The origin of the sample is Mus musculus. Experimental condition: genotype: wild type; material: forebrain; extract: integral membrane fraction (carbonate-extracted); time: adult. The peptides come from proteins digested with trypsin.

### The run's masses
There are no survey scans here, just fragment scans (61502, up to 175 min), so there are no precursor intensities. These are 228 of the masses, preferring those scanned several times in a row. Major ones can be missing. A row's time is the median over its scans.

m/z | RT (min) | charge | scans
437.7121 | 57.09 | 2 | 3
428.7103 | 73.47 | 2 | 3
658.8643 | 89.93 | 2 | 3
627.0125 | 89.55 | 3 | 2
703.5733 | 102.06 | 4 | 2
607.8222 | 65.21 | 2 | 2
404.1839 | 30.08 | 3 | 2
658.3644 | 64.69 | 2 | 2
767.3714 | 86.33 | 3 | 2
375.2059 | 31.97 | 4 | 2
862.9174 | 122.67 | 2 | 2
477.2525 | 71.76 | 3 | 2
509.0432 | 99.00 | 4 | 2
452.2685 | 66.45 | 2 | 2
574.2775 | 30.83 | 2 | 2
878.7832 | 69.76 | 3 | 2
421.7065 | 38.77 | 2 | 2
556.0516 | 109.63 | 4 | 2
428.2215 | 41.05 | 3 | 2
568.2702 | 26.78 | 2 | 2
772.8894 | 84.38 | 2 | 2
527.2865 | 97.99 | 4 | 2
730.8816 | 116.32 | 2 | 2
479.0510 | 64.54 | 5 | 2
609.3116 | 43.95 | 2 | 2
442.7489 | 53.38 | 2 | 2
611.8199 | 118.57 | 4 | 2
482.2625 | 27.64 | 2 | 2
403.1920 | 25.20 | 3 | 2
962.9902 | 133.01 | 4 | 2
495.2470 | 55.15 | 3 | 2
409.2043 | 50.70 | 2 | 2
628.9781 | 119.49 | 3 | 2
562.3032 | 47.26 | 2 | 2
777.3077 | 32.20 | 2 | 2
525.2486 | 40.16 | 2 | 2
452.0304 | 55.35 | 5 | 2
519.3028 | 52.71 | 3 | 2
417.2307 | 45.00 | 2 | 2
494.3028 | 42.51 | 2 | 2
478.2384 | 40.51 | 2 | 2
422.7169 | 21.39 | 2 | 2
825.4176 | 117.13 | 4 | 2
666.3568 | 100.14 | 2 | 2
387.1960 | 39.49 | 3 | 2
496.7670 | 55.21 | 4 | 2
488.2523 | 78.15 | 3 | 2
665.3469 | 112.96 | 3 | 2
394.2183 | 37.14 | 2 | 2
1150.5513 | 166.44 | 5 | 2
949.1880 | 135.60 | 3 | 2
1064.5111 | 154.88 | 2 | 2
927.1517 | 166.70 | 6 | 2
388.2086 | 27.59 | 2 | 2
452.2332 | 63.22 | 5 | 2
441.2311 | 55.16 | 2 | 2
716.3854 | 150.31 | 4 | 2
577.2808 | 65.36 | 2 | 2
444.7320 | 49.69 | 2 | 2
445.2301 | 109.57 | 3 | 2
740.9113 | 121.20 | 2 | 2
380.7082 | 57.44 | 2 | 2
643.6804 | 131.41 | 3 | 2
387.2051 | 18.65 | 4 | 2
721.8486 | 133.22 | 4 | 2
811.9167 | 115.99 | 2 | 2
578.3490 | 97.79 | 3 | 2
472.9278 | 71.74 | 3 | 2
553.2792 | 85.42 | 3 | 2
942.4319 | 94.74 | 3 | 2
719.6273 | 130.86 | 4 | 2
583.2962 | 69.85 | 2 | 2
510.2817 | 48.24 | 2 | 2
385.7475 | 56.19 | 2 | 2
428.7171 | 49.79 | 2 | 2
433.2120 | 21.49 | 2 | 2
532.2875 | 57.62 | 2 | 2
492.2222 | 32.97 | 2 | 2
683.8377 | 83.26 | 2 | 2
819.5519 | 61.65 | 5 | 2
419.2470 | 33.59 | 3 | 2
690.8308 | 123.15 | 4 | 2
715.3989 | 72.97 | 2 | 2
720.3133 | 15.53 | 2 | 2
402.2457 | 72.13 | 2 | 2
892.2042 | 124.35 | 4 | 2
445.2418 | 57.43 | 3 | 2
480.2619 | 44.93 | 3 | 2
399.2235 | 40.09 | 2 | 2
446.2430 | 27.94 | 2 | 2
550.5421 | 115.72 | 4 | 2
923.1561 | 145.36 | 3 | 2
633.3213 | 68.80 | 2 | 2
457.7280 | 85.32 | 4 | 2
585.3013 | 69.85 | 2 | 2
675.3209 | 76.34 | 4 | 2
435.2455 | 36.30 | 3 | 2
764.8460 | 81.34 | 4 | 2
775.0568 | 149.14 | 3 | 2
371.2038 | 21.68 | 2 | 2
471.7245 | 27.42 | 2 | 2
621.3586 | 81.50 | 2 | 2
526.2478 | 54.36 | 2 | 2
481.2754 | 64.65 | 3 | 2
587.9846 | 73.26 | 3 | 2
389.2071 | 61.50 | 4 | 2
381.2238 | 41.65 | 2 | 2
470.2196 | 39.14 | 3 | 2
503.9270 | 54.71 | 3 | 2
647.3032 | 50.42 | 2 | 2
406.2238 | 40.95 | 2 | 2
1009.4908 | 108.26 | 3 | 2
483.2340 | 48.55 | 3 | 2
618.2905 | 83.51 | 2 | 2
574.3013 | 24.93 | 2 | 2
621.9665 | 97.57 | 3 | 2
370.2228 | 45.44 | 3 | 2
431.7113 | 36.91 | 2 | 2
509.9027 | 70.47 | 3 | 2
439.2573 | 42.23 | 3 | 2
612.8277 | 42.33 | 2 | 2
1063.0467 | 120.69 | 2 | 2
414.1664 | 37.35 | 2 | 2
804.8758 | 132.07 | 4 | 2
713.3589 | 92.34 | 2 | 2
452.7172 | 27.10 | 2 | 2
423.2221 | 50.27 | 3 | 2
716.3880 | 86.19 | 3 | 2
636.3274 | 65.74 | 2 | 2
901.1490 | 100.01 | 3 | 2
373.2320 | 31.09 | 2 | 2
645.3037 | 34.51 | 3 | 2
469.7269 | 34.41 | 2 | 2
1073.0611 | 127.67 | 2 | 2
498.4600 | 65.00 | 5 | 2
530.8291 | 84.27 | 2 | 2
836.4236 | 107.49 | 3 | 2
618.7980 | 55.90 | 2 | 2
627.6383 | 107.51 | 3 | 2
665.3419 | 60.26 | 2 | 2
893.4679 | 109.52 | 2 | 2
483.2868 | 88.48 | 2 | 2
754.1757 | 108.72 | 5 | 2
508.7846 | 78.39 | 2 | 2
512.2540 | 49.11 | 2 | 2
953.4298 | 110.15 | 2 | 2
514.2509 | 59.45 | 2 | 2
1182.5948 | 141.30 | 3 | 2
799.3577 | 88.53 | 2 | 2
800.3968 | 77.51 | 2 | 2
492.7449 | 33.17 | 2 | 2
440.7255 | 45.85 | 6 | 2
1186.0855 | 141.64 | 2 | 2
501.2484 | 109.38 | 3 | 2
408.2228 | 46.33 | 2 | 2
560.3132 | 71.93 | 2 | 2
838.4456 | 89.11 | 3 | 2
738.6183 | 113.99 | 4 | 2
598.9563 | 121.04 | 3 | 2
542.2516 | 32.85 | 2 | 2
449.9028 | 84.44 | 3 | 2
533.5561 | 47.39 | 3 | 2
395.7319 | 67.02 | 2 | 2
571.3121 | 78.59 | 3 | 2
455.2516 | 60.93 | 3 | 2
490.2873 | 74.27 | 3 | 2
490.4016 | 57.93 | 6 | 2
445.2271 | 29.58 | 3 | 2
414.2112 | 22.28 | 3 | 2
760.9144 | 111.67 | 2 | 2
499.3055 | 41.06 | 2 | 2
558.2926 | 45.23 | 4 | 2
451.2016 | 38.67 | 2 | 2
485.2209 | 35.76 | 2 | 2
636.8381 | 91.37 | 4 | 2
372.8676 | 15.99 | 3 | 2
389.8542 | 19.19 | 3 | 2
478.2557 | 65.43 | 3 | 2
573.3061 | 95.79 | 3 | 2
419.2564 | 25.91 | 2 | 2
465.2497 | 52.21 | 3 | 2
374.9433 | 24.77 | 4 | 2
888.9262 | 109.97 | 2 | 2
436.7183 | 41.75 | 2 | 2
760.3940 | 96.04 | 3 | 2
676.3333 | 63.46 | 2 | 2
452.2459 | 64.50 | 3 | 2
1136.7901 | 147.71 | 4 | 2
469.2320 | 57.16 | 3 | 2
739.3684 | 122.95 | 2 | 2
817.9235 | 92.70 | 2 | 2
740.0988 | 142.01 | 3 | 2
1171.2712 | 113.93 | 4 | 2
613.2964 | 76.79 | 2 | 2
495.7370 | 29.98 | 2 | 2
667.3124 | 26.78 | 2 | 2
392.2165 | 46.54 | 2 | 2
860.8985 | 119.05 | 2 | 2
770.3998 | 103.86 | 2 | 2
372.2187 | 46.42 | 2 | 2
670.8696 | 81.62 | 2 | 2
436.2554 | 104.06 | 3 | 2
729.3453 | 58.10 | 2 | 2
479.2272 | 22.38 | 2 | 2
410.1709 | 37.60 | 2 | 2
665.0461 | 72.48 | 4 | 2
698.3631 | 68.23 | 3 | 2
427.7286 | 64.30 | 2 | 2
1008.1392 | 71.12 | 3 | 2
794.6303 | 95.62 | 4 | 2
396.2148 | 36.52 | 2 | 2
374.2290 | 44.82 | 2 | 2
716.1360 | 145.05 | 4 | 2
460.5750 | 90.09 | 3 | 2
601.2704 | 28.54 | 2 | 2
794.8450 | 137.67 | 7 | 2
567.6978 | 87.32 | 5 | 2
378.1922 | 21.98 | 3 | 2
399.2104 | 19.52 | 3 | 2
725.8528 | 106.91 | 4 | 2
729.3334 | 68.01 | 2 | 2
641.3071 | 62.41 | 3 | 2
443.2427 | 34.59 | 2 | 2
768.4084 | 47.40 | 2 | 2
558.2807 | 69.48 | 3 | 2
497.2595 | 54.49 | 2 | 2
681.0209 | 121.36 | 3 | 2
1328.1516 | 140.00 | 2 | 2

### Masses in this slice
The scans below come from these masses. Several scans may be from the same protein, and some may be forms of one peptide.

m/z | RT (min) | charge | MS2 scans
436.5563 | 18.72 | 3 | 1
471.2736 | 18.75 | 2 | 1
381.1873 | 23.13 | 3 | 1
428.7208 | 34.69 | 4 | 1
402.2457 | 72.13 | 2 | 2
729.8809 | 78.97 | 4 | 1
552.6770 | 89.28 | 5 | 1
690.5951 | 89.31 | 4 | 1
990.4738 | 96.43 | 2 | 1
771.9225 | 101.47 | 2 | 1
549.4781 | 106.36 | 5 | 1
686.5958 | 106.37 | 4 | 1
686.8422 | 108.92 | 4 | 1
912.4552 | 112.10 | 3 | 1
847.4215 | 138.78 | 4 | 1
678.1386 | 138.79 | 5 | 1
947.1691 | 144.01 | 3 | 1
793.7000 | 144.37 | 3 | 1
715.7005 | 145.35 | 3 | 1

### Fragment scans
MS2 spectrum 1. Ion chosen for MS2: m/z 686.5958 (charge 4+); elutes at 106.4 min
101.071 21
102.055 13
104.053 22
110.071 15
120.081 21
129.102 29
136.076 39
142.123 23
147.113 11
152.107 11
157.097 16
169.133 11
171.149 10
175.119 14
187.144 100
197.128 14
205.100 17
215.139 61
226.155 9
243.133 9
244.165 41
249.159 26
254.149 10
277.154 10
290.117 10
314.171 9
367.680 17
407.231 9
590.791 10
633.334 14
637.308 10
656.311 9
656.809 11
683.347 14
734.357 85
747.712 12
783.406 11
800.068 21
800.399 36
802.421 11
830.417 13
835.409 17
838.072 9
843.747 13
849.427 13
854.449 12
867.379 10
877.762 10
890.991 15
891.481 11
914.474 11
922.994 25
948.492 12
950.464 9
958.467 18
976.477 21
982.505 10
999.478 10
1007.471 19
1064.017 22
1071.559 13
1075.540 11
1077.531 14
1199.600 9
Ion assignments:
147.113 y1 +K
244.165 y2 +P
683.347 y6
830.417 y7 +F
958.467 y8 +Q
1071.559 y9 +L
849.427 y14^2
950.464 y16^2 +SD
1007.471 y17^2 +N
1064.017 y18^2 +L
1199.600 y21^2 +GTL
800.068 y21^3
843.747 y22^3 +M
215.139 b2 +LT
800.399 b21^3
129.102 y1-H2O
226.155 y2-H2O
197.128 b2-H2O
914.474 b9-NH3
187.144 a2
290.117 internal TMG
101.071 imm. Q
104.053 imm. M
110.071 imm. H
120.081 imm. F
Proposed sequence: LTMGTLLNSDRDHAFLQFHNSTPK
Estimated probability: 0.99

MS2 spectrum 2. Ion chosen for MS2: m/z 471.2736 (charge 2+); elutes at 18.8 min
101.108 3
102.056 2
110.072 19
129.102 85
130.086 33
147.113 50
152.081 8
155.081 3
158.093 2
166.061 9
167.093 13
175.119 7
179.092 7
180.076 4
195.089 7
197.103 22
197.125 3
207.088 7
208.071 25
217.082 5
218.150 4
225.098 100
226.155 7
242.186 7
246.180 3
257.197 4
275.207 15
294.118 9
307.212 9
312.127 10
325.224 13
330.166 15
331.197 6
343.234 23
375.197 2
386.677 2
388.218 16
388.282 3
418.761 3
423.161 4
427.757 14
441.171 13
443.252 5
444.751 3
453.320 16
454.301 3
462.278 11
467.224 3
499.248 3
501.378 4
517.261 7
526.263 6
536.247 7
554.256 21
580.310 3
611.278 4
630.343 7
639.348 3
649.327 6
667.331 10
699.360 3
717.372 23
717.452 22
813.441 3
Ion assignments:
147.113 y1 +K
275.207 y2 +K
501.378 y4 +LL
717.452 y6 +SE
427.757 y7^2 +H
225.098 b2 +SH
312.127 b3 +S
441.171 b4 +E
554.256 b5 +L
129.102 y1-H2O
130.086 y1-NH3
257.197 y2-H2O
207.088 b2-H2O
294.118 b3-H2O
423.161 b4-H2O
536.247 b5-H2O
649.327 b6-H2O
197.103 a2
526.263 a5
217.082 internal SE
242.186 internal LK
330.166 internal SEL
443.252 internal SELL
467.224 internal HSEL
101.108 imm. K
102.056 imm. E
110.072 imm. H
Proposed sequence: SHSELLKK
Estimated probability: 0.99

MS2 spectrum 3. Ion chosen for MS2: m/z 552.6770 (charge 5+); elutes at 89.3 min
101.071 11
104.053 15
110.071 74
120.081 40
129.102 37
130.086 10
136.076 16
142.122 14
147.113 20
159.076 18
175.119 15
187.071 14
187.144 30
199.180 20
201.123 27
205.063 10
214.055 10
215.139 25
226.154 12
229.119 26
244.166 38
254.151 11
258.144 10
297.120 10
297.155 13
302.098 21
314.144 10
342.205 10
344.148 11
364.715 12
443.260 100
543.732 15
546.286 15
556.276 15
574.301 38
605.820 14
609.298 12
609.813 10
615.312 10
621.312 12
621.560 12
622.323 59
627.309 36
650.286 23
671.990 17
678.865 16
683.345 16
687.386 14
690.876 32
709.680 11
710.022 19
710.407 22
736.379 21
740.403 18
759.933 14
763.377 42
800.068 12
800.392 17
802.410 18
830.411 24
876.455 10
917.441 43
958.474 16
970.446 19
Relative to scan 1, the neutral mass is about 15.99 Da heavier. The peaks in common include scan 1's b2, y1, y2, y6, y7, y8 and y21^3.
Ion assignments:
147.113 y1 +K
244.166 y2 +P
546.286 y5 +NST
683.345 y6 +H
830.411 y7 +F
958.474 y8 +Q
671.990 y17^3
709.680 y18^3 +L
800.068 y21^3 +GTL
215.139 b2 +LT
609.813 b11^2
129.102 y1-H2O
130.086 y1-NH3
226.154 y2-H2O
615.312 b6-H2O
187.144 a2
101.071 imm. Q
104.053 imm. M
110.071 imm. H
120.081 imm. F
Proposed sequence: LTM(ox)GTLLNSDRDHAFLQFHNSTPK
Estimated probability: 0.90

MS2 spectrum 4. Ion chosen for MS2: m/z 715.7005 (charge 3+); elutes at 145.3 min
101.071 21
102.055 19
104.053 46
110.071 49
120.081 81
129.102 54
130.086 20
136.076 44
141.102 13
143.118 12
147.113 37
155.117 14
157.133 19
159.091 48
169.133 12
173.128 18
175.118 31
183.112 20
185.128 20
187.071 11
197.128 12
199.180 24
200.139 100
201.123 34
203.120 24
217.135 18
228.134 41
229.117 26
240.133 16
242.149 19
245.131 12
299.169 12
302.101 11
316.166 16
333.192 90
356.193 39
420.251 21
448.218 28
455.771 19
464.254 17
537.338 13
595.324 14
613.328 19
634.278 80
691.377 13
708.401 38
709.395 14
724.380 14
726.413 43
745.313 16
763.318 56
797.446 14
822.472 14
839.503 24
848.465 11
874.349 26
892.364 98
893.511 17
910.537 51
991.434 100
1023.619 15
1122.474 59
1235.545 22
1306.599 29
Ion assignments:
147.113 y1 +K
333.192 y2 +W
448.218 y3 +D
634.278 y5 +GE
763.318 y6 +E
892.364 y7 +E
991.434 y8 +V
1122.474 y9 +M
1235.545 y10 +L
1306.599 y11 +A
228.134 b2 +NI
356.193 b3 +Q
613.328 b6 +LGS
726.413 b7 +L
839.503 b8 +I
910.537 b9 +A
1023.619 b10 +L
129.102 y1-H2O
130.086 y1-NH3
316.166 y2-NH3
745.313 y6-H2O
874.349 y7-H2O
595.324 b6-H2O
708.401 b7-H2O
709.395 b7-NH3
822.472 b8-NH3
893.511 b9-NH3
200.139 a2
157.133 internal IA-CO
173.128 internal SL-CO
183.112 internal SL-H2O
185.128 internal IA
187.071 internal EG
201.123 internal SL
217.135 internal LM-CO
229.117 internal VE
242.149 internal IQ
245.131 internal LM
299.169 internal QLG
101.071 imm. Q
102.055 imm. E
104.053 imm. M
159.091 imm. W
Proposed sequence: NIQLGSLIALMVEEGEDWK
Estimated probability: 0.99

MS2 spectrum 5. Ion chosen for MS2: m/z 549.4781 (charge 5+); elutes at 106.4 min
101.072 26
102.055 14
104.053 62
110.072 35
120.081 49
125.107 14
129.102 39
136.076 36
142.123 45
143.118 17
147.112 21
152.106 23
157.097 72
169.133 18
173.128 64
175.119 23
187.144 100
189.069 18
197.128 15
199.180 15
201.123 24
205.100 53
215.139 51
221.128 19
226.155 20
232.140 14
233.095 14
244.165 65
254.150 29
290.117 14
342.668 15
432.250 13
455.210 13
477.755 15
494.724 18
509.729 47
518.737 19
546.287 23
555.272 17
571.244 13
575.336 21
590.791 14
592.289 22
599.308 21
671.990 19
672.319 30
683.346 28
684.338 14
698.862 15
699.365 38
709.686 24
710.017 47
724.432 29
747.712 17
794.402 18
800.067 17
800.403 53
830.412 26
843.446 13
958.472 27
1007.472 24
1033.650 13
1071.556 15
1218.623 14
The same neutral mass as scan 1, in a different charge state and at about the same time. The peaks in common include scan 1's y1, y2, y6, y7, y8, y9, y17^2 and y21^3.
Ion assignments:
147.112 y1 +K
244.165 y2 +P
546.287 y5 +NST
683.346 y6 +H
830.412 y7 +F
958.472 y8 +Q
1071.556 y9 +L
1218.623 y10 +F
1007.472 y17^2
671.990 y17^3
709.686 y18^3 +L
800.067 y21^3 +GTL
215.139 b2 +LT
129.102 y1-H2O
226.155 y2-H2O
197.128 b2-H2O
187.144 a2
290.117 internal TMG
101.072 imm. Q
104.053 imm. M
110.072 imm. H
120.081 imm. F
672.319 y17^3 13C
710.017 y18^3 13C
Proposed sequence: LTMGTLLNSDRDHAFLQFHNSTPK
Estimated probability: 0.99

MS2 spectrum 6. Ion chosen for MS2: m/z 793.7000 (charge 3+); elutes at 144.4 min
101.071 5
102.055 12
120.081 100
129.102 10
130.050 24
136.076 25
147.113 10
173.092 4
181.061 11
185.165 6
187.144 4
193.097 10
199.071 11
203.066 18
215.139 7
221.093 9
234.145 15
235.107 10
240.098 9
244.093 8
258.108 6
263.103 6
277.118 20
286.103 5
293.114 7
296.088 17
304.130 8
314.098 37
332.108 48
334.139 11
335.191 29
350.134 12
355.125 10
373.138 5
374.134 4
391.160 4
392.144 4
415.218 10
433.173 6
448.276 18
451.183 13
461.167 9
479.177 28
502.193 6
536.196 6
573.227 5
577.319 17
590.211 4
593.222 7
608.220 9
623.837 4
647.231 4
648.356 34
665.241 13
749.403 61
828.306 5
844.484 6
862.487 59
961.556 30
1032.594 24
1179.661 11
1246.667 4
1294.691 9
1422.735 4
Ion assignments:
147.113 y1 +K
234.145 y2 +S
335.191 y3 +T
448.276 y4 +I
577.319 y5 +E
648.356 y6 +A
749.403 y7 +T
862.487 y8 +L
961.556 y9 +V
1032.594 y10 +A
1179.661 y11 +F
1294.691 y12 +D
1422.735 y13 +Q
130.050 b1 +(ac)-S
332.108 b3 +SD
479.177 b4 +F
608.220 b5 +E
665.241 b6 +G
828.306 b7 +Y
129.102 y1-H2O
844.484 y8-H2O
199.071 b2-H2O
314.098 b3-H2O
461.167 b4-H2O
590.211 b5-H2O
647.231 b6-H2O
102.055 a1
451.183 a4
173.092 internal TA
187.144 internal LT-CO
193.097 internal GY-CO
203.066 internal SD
215.139 internal LT
221.093 internal GY
235.107 internal DF-CO
240.098 internal EQ-H2O
244.093 internal QD
258.108 internal EQ
263.103 internal DF
277.118 internal FE
293.114 internal YE
334.139 internal FEG
350.134 internal SDF
355.125 internal EQD-H2O
373.138 internal EQD
374.134 internal DFE-H2O
391.160 internal QDF
392.144 internal DFE
415.218 internal LTAE
536.196 internal YEQD
101.071 imm. Q
120.081 imm. F
136.076 imm. Y
Proposed sequence: (ac)-SSDFEGYEQDFAVLTAEITSK
Estimated probability: 0.99

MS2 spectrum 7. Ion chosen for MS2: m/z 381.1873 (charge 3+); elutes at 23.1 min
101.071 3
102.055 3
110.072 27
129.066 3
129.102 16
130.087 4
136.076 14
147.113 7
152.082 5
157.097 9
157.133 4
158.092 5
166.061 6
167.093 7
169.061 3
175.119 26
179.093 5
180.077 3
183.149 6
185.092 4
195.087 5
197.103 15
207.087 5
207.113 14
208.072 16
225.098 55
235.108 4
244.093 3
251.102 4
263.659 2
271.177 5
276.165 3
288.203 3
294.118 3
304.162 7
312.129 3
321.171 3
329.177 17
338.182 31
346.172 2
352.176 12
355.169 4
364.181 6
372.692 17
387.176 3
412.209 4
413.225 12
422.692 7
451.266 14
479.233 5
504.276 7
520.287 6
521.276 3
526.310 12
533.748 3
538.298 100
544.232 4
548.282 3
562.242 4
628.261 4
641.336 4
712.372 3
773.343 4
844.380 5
Ion assignments: -
Proposed sequence: unknown

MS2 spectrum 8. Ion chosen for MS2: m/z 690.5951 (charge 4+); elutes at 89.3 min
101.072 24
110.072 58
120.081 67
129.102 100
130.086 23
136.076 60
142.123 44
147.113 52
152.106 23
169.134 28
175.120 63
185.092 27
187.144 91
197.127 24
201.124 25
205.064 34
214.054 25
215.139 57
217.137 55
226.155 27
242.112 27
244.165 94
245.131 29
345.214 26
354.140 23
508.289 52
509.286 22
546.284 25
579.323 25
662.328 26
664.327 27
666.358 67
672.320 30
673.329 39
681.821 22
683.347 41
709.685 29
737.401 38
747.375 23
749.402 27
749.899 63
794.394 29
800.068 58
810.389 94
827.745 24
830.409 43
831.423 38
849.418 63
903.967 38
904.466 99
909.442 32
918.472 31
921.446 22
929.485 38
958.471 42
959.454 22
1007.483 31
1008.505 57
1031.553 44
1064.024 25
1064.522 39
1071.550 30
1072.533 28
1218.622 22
The same neutral mass as scan 3, in a different charge state and at about the same time. Recurring here: that scan's y1, y2, y5, y6, y7, y8, y18^3 and y21^3.
Ion assignments:
147.113 y1 +K
244.165 y2 +P
345.214 y3 +T
546.284 y5 +NS
683.347 y6 +H
830.409 y7 +F
958.471 y8 +Q
1071.550 y9 +L
849.418 y14^2
1007.483 y17^2 +NSD
1064.024 y18^2 +L
709.685 y18^3
747.375 y19^3 +L
800.068 y21^3 +GT
662.328 y23^4 +TM(ox)
215.139 b2 +LT
1218.622 b11
129.102 y1-H2O
130.086 y1-NH3
226.155 y2-H2O
197.127 b2-H2O
929.485 b9-H2O
187.144 a2
101.072 imm. Q
110.072 imm. H
120.081 imm. F
1064.522 y18^2 13C
Proposed sequence: LTM(ox)GTLLNSDRDHAFLQFHNSTPK
Estimated probability: 0.99

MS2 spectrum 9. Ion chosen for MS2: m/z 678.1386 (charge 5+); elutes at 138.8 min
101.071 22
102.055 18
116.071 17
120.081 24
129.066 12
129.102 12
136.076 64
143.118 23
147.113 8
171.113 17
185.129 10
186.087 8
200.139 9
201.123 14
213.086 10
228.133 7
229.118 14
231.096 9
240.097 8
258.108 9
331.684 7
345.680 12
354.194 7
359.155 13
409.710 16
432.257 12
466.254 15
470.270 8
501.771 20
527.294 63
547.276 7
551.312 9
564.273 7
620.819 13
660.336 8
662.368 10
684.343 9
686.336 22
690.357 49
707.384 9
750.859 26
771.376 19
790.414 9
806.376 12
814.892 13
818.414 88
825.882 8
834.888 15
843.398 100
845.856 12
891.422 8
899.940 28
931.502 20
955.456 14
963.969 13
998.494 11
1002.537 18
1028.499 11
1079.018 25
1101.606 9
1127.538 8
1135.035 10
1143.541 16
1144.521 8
Ion assignments:
147.113 y1 +K
432.257 y3 +RE
547.276 y4 +D
684.343 y5 +H
771.376 y6 +S
998.494 y8 +NL
1127.538 y9 +E
564.273 y9^2
620.819 y10^2 +L
686.336 y11^2 +M
750.859 y12^2 +E
814.892 y13^2 +Q
843.398 y14^2 +G
899.940 y15^2 +I
963.969 y16^2 +Q
1028.499 y17^2 +E
1079.018 y18^2 +T
1143.541 y19^2 +E
470.270 b4
527.294 b5 +G
690.357 b6 +Y
345.680 b6^2
818.414 b7 +Q
409.710 b7^2
931.502 b8 +I
466.254 b8^2
1002.537 b9 +A
501.771 b9^2
1101.606 b10 +V
551.312 b10^2
129.102 y1-H2O
806.376 y13-NH3^2
834.888 y14-NH3^2
891.422 y15-NH3^2
955.456 y16-NH3^2
1135.035 y19-NH3^2
129.066 internal AG
143.118 internal AV-CO
171.113 internal AV
185.129 internal IA
186.087 internal GQ
200.139 internal NL-CO
201.123 internal LS
213.086 internal ET-H2O
228.133 internal NL
229.118 internal VE
231.096 internal ET
240.097 internal EQ-H2O
258.108 internal EQ
359.155 internal TEQ
101.071 imm. Q
102.055 imm. E
136.076 imm. Y
Proposed sequence: RLEAGYQIAVETEQIGQEMLENLSHDREK
Estimated probability: 0.99

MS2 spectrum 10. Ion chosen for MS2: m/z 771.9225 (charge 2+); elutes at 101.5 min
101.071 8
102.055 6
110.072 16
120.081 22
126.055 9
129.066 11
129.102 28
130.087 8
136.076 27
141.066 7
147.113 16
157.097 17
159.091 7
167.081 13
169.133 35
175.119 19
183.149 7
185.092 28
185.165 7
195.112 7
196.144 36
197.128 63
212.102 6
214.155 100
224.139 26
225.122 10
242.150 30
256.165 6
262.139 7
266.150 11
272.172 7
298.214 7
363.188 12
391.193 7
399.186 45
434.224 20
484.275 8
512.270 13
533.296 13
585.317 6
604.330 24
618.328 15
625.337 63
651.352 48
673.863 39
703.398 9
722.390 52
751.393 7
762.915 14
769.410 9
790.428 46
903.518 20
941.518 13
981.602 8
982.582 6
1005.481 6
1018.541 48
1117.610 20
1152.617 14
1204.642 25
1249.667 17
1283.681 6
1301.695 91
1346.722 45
Ion assignments:
147.113 y1 +K
262.139 y2 +D
363.188 y3 +T
434.224 y4 +A
533.296 y5 +V
604.330 y6 +A
703.398 y7 +V
790.428 y8 +S
903.518 y9 +I
1018.541 y10 +D
1117.610 y11 +V
1204.642 y12 +S
1301.695 y13 +P
651.352 y13^2
242.150 b2 +QL
129.102 y1-H2O
130.087 y1-NH3
1283.681 y13-H2O
224.139 b2-H2O
225.122 b2-NH3
101.071 a1
214.155 a2
762.915 precursor-H2O^2
157.097 internal PS-CO
167.081 internal PS-H2O
185.092 internal PS
399.186 internal PSVD
512.270 internal PSVDI
Proposed sequence: QLPSVDISVAVATDK
Estimated probability: 0.99

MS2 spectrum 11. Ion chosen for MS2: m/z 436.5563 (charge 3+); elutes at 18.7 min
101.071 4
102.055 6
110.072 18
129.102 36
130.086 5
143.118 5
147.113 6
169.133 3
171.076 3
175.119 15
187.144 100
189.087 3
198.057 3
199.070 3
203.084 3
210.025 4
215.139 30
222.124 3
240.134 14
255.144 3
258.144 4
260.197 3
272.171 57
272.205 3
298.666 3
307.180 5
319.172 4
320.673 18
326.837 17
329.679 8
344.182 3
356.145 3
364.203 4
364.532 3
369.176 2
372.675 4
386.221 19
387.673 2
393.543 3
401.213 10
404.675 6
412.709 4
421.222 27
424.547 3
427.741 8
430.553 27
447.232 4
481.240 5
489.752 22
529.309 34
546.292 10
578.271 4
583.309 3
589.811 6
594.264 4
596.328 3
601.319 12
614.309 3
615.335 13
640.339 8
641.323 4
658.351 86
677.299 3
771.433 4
Ion assignments:
175.119 y1 +R
307.180 y5^2
364.203 y6^2 +N
421.222 y7^2 +N
489.752 y8^2 +H
326.837 y8^3
546.292 y9^2 +L
364.532 y9^3
589.811 y10^2 +S
393.543 y10^3
596.328 y5-NH3
298.666 y5-NH3^2
412.709 y7-NH3^2
481.240 y8-NH3^2
199.070 b2-H2O
677.299 b6-H2O
102.055 a1
189.087 a2
430.553 precursor-H2O^3
110.072 imm. H
Proposed sequence: ESLHNNPANRR
Estimated probability: 0.98

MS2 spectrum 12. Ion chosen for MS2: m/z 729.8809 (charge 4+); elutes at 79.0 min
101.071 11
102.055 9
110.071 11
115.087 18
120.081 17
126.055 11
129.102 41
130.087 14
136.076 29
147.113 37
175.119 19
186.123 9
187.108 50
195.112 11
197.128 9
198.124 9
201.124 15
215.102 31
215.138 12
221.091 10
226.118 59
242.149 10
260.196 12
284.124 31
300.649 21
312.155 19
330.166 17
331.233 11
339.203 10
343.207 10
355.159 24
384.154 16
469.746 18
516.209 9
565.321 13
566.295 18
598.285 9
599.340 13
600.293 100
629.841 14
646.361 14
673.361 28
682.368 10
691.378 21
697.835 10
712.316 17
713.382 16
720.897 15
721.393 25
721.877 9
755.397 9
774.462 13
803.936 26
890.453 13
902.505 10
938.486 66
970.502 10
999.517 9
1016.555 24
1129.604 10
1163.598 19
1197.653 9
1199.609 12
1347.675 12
Ion assignments:
175.119 y1 +R
343.207 y3 +PA
600.293 y5 +PC(cam)
300.649 y5^2
713.382 y6 +I
938.486 y8 +PQ
469.746 y8^2
1163.598 y10 +PQ
1347.675 y12 +PS
215.102 b2 +DV
721.393 b15^2
284.124 b3-H2O
355.159 b4-H2O
187.108 a2
339.203 internal PQI
101.071 imm. Q
Proposed sequence: DVSAPPPVSKPPAPTQPSPQPQIPC(cam)PAR
Estimated probability: 0.90
Looks chimeric with: LSELNQKWEALK (2+, m/z 729.90): y1 147.113, b2 201.124, y2 260.196, b3 330.166, y3 331.233, y7 902.505, y8 1016.555, b10 1199.609

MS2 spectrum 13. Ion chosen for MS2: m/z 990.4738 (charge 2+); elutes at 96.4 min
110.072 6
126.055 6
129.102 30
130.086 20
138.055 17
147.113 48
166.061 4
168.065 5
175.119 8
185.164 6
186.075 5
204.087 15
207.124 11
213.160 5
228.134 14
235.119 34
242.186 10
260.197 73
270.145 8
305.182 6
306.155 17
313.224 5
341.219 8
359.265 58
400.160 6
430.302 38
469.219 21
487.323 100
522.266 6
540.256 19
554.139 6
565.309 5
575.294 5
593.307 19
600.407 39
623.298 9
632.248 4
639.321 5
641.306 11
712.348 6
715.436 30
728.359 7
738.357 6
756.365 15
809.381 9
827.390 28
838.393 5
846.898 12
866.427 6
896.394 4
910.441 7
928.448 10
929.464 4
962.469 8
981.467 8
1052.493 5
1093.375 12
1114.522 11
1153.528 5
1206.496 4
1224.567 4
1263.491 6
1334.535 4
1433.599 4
Ion assignments:
147.113 y1 +K
260.197 y2 +L
359.265 y3 +V
430.302 y4 +A
487.323 y5 +G
600.407 y6 +L
715.436 y7 +D
866.427 y8 +C(triox)
1052.493 y10 +AD
1224.567 y12 +AT
846.898 y16^2
522.266 b5
593.307 b6 +A
756.365 b7 +Y
928.448 b9 +AT
1114.522 b11 +AD
129.102 y1-H2O
130.086 y1-NH3
242.186 y2-H2O
270.145 b3-H2O
575.294 b6-H2O
738.357 b7-H2O
910.441 b9-H2O
565.309 a6
185.164 internal VL-CO
207.124 internal PH-CO
213.160 internal VL
228.134 internal GAV
235.119 internal PH
306.155 internal PHA
341.219 internal LGAV
469.219 internal PHAY
540.256 internal PHAYA
641.306 internal PHAYAT
110.072 imm. H
Proposed sequence: STVPHAYATADC(triox)DLGAVLK
Estimated probability: 0.90

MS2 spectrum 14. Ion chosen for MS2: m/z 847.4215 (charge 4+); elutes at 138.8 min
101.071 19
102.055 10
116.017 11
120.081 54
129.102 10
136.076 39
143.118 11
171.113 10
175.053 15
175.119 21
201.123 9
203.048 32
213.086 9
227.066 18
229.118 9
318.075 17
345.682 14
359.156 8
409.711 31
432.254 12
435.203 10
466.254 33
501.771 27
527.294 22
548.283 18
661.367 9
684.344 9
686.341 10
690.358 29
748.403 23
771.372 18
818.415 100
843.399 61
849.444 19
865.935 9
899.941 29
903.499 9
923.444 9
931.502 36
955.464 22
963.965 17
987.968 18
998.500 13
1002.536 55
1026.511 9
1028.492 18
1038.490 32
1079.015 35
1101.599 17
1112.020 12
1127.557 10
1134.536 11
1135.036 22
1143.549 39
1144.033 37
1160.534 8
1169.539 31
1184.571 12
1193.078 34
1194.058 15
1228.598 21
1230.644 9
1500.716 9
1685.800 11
Same neutral mass as scan 9, in a different charge state and at about the same time. Recurring here: scan 9's y9, y11^2, y14^2, y15^2, y16^2, y17^2, y18^2 and y19^2.
Ion assignments:
432.254 y3 +REK
684.344 y5 +HD
771.372 y6 +S
998.500 y8 +NL
1127.557 y9 +E
686.341 y11^2 +ML
1500.716 y12 +E
1685.800 y14 +GQ
843.399 y14^2
899.941 y15^2 +I
963.965 y16^2 +Q
1028.492 y17^2 +E
1079.015 y18^2 +T
1143.549 y19^2 +E
1193.078 y20^2 +V
1228.598 y21^2 +A
527.294 b5
690.358 b6 +Y
345.682 b6^2
818.415 b7 +Q
409.711 b7^2
931.502 b8 +I
466.254 b8^2
1002.536 b9 +A
501.771 b9^2
1101.599 b10 +V
1230.644 b11 +E
129.102 y1-H2O
955.464 y16-NH3^2
1134.536 y19-H2O^2
1135.036 y19-NH3^2
1184.571 y20-NH3^2
903.499 a8
143.118 internal AV-CO
171.113 internal AV
201.123 internal LS
229.118 internal VE
359.156 internal TEQ
101.071 imm. Q
102.055 imm. E
136.076 imm. Y
Proposed sequence: RLEAGYQIAVETEQIGQEMLENLSHDREK
Estimated probability: 0.99
Looks chimeric with: LADQC(cam)TGLQGFLVFHSFGGGTGSGFTSLLMER (4+, m/z 848.41): y1 175.119, y3 435.203, y4 548.283, y5 661.367, y6 748.403

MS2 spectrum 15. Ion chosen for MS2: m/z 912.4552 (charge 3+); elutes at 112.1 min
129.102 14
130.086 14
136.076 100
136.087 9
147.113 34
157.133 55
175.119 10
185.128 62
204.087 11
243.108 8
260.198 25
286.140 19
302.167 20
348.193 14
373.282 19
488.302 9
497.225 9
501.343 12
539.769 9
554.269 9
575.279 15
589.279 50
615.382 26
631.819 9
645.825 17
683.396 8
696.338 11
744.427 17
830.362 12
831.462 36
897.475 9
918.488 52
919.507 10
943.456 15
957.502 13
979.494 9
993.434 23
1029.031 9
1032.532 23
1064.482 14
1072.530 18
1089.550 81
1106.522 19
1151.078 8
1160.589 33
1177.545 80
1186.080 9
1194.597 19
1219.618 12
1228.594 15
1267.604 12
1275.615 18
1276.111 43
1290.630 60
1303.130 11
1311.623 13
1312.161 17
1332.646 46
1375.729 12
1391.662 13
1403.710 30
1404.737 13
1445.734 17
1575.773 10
Ion assignments:
147.113 y1 +K
260.198 y2 +I
373.282 y3 +L
501.343 y4 +Q
615.382 y5 +N
744.427 y6 +E
831.462 y7 +S
918.488 y8 +S
1032.532 y9 +N
1089.550 y10 +G
1160.589 y11 +A
1275.615 y12 +D
1332.646 y13 +G
1445.734 y14 +L
979.494 y18^2
1029.031 y19^2 +V
1151.078 y21^2 +DE
1194.597 y22^2 +S
1276.111 y23^2 +Y
1311.623 y24^2 +A
185.128 b2 +IA
348.193 b3 +Y
1177.545 b10
589.279 b10^2
1290.630 b11 +L
645.825 b11^2
1403.710 b12 +L
1575.773 b14 +GD
129.102 y1-H2O
130.086 y1-NH3
1072.530 y10-NH3
1186.080 y22-NH3^2
1267.604 y23-NH3^2
1303.130 y24-NH3^2
157.133 a2
1375.729 a12
243.108 internal NQ
286.140 internal LGD
136.076 imm. Y
Proposed sequence: IAYSDEVRNELLGDAGNSSENQLIK
Estimated probability: 0.99

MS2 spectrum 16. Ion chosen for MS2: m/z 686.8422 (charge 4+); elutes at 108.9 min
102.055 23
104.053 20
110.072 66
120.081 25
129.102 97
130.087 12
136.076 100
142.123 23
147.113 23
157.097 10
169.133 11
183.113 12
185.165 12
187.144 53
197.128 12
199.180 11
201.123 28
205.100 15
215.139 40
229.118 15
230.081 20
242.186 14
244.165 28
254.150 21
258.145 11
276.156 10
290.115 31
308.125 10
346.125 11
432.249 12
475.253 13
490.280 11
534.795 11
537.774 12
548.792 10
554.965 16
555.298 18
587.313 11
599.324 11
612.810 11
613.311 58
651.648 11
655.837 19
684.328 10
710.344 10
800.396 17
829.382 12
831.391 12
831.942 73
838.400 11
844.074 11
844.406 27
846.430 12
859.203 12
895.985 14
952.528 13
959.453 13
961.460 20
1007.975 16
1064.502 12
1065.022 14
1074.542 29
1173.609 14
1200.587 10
Compared with scan 5, the neutral mass is about 0.99 Da heavier. Shared peaks include scan 5's b2, y1 and y2. Moved by the same mass, divided by the ion's charge: scan 5's y6 to 684.328, y7 to 831.391, y8 to 959.453, y17^2 to 1007.975, y21^3 to 800.396.
Ion assignments:
147.113 y1 +K
244.165 y2 +P
432.249 y4 +ST
684.328 y6 +HN(deam)
831.391 y7 +F
959.453 y8 +Q
1007.975 y17^2
1064.502 y18^2 +L
800.396 y21^3 +GTL
844.074 y22^3 +M
215.139 b2 +LT
1200.587 b21^2
129.102 y1-H2O
130.087 y1-NH3
197.128 b2-H2O
599.324 b6-H2O
187.144 a2
290.115 internal TMG
104.053 imm. M
110.072 imm. H
120.081 imm. F
844.406 y22^3 13C
Proposed sequence: LTMGTLLNSDRDHAFLQFHN(deam)STPK
Estimated probability: 0.85

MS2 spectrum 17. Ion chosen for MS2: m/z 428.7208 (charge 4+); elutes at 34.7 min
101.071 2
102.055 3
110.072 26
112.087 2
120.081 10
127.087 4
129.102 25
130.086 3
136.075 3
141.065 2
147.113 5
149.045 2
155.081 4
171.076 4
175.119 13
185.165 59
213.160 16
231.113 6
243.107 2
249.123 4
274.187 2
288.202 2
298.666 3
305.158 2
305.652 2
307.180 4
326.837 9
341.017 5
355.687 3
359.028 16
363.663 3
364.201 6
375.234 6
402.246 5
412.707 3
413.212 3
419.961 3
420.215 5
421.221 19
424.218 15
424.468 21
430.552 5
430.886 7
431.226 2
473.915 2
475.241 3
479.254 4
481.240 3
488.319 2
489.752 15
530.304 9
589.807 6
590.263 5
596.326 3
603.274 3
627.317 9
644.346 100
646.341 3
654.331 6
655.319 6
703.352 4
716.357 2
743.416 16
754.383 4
Relative to scan 11, the neutral mass is about 404.21 Da heavier. The peaks in common include that scan's y1, y5^2, y6^2, y7^2, y8^2, y8^3 and y10^2.
Ion assignments:
175.119 y1 +R
307.180 y5^2
364.201 y6^2 +N
421.221 y7^2 +N
489.752 y8^2 +H
326.837 y8^3
589.807 y10^2 +SL
654.331 y11^2 +E
479.254 y12^3 +K
596.326 y5-NH3
298.666 y5-NH3^2
355.687 y6-NH3^2
412.707 y7-NH3^2
481.240 y8-NH3^2
603.274 b5-H2O
716.357 b6-H2O
102.055 a1
249.123 a2
424.218 precursor-H2O^4
424.468 precursor-NH3^4
110.072 imm. H
112.087 imm. R-NH3
120.081 imm. F
413.212 y7-NH3^2 13C
Proposed sequence: EFKESLHNNPANRR
Estimated probability: 0.99

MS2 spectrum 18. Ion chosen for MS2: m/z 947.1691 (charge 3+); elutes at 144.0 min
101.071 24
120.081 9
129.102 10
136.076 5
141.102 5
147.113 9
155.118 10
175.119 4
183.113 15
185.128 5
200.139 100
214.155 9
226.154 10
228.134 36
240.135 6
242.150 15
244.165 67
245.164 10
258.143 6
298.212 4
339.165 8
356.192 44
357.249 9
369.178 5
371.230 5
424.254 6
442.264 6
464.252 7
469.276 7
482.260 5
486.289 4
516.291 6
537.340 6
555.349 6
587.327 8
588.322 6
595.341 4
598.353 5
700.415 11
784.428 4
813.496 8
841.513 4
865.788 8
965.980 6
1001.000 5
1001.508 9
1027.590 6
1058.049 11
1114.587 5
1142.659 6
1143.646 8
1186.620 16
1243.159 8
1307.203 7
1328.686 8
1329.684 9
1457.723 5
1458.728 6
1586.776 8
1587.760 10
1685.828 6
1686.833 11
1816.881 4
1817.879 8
Compared with scan 4, the neutral mass is about 694.41 Da heavier. Shared peaks include that scan's b2, b3 and y1. Moved by the same mass: scan 4's y2 to 1027.590 (y8 here), y5 to 1328.686 (y11 here), y6 to 1457.723 (y12 here), y7 to 1586.776 (y13 here), y8 to 1685.828 (y14 here).
Ion assignments:
147.113 y1 +K
244.165 y2 +P
357.249 y3 +I
486.289 y4 +E
841.513 y7 +KQV
1027.590 y8 +W
1328.686 y11 +GED
1457.723 y12 +E
1586.776 y13 +E
1685.828 y14 +V
1816.881 y15 +M
1001.000 y17^2 +AL
228.134 b2 +NI
356.192 b3 +Q
469.276 b4 +L
129.102 y1-H2O
226.154 y2-H2O
339.165 b3-NH3
200.139 a2
185.128 internal IA
214.155 internal IQ-CO
240.135 internal LGS-H2O
242.150 internal IQ
258.143 internal LGS
298.212 internal LIA
371.230 internal LGSL
101.071 imm. Q
1001.508 y17^2 13C
1329.684 y11 13C
1458.728 y12 13C
1686.833 y14 13C
1817.879 y15 13C
Proposed sequence: NIQLGSLIALMVEEGEDWKQVEIPK
Estimated probability: 0.99

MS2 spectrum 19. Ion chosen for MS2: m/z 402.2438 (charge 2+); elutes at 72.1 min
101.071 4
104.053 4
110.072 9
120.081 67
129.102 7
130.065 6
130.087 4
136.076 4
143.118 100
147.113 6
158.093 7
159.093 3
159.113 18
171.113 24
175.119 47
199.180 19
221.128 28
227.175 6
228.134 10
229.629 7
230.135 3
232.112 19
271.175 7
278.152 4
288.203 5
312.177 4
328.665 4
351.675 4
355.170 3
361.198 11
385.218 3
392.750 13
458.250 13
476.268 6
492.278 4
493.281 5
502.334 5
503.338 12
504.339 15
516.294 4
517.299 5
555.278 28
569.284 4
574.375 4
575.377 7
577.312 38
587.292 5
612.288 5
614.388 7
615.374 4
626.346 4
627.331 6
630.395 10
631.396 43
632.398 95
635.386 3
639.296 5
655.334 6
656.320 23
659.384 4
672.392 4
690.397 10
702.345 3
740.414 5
Ion assignments:
175.119 y1 +R
288.203 y2 +L
476.268 y4 +GM
577.312 y5 +T
690.397 y6 +L
227.175 b2 +IL
158.093 y1-NH3
271.175 y2-NH3
672.392 y6-H2O
199.180 a2
104.053 imm. M
Proposed sequence: ILTGMLR
Estimated probability: 0.98

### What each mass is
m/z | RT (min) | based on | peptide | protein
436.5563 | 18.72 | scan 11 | ESLHNNPANRR | Cacng3
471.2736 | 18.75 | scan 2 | SHSELLKK | Cacng3
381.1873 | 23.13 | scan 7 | not assigned | -
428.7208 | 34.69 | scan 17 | EFKESLHNNPANRR | Cacng3
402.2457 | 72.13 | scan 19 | ILTGMLR | Vti1a
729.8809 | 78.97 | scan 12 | DVSAPPPVSKPPAPTQPSPQPQIPC(cam)PAR | Pdhx
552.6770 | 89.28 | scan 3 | LTM(ox)GTLLNSDRDHAFLQFHNSTPK | Cacng3
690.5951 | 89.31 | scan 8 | LTM(ox)GTLLNSDRDHAFLQFHNSTPK | Cacng3
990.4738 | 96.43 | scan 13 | STVPHAYATADC(triox)DLGAVLK | Pdhx
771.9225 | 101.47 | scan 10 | QLPSVDISVAVATDK | Pdhx
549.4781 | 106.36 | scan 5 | LTMGTLLNSDRDHAFLQFHNSTPK | Cacng3
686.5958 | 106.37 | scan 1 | LTMGTLLNSDRDHAFLQFHNSTPK | Cacng3
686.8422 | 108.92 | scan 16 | LTMGTLLNSDRDHAFLQFHN(deam)STPK | Cacng3
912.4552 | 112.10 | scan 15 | IAYSDEVRNELLGDAGNSSENQLIK | a variant or close relative of Vti1a
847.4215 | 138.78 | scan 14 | RLEAGYQIAVETEQIGQEMLENLSHDREK | Vti1a
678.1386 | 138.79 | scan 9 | RLEAGYQIAVETEQIGQEMLENLSHDREK | Vti1a
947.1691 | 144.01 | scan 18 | NIQLGSLIALMVEEGEDWKQVEIPK | Pdhx
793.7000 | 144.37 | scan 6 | (ac)-SSDFEGYEQDFAVLTAEITSK | Vti1a
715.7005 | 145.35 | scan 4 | NIQLGSLIALMVEEGEDWK | Pdhx

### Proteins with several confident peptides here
- Scans 1, 2, 3, 5, 8, 11, 16 and 17: 4 peptides of Voltage-dependent calcium channel gamma-3 subunit (Cacng3, Q9JJV5). These scans cover residues 211-218 and 274-311 of its 315 residues.
- Scans 4, 10, 12, 13 and 18: 5 peptides of Pyruvate dehydrogenase protein X component, mitochondrial (Pdhx, Q8BKZ9). These scans cover residues 121-173, 296-314 and 357-371 of its 501 residues.
- Scans 6, 9, 14, 15 and 19: 4 peptides of Vesicle transport through interaction with t-SNAREs homolog 1A (Vti1a, O89116) or of its close relatives.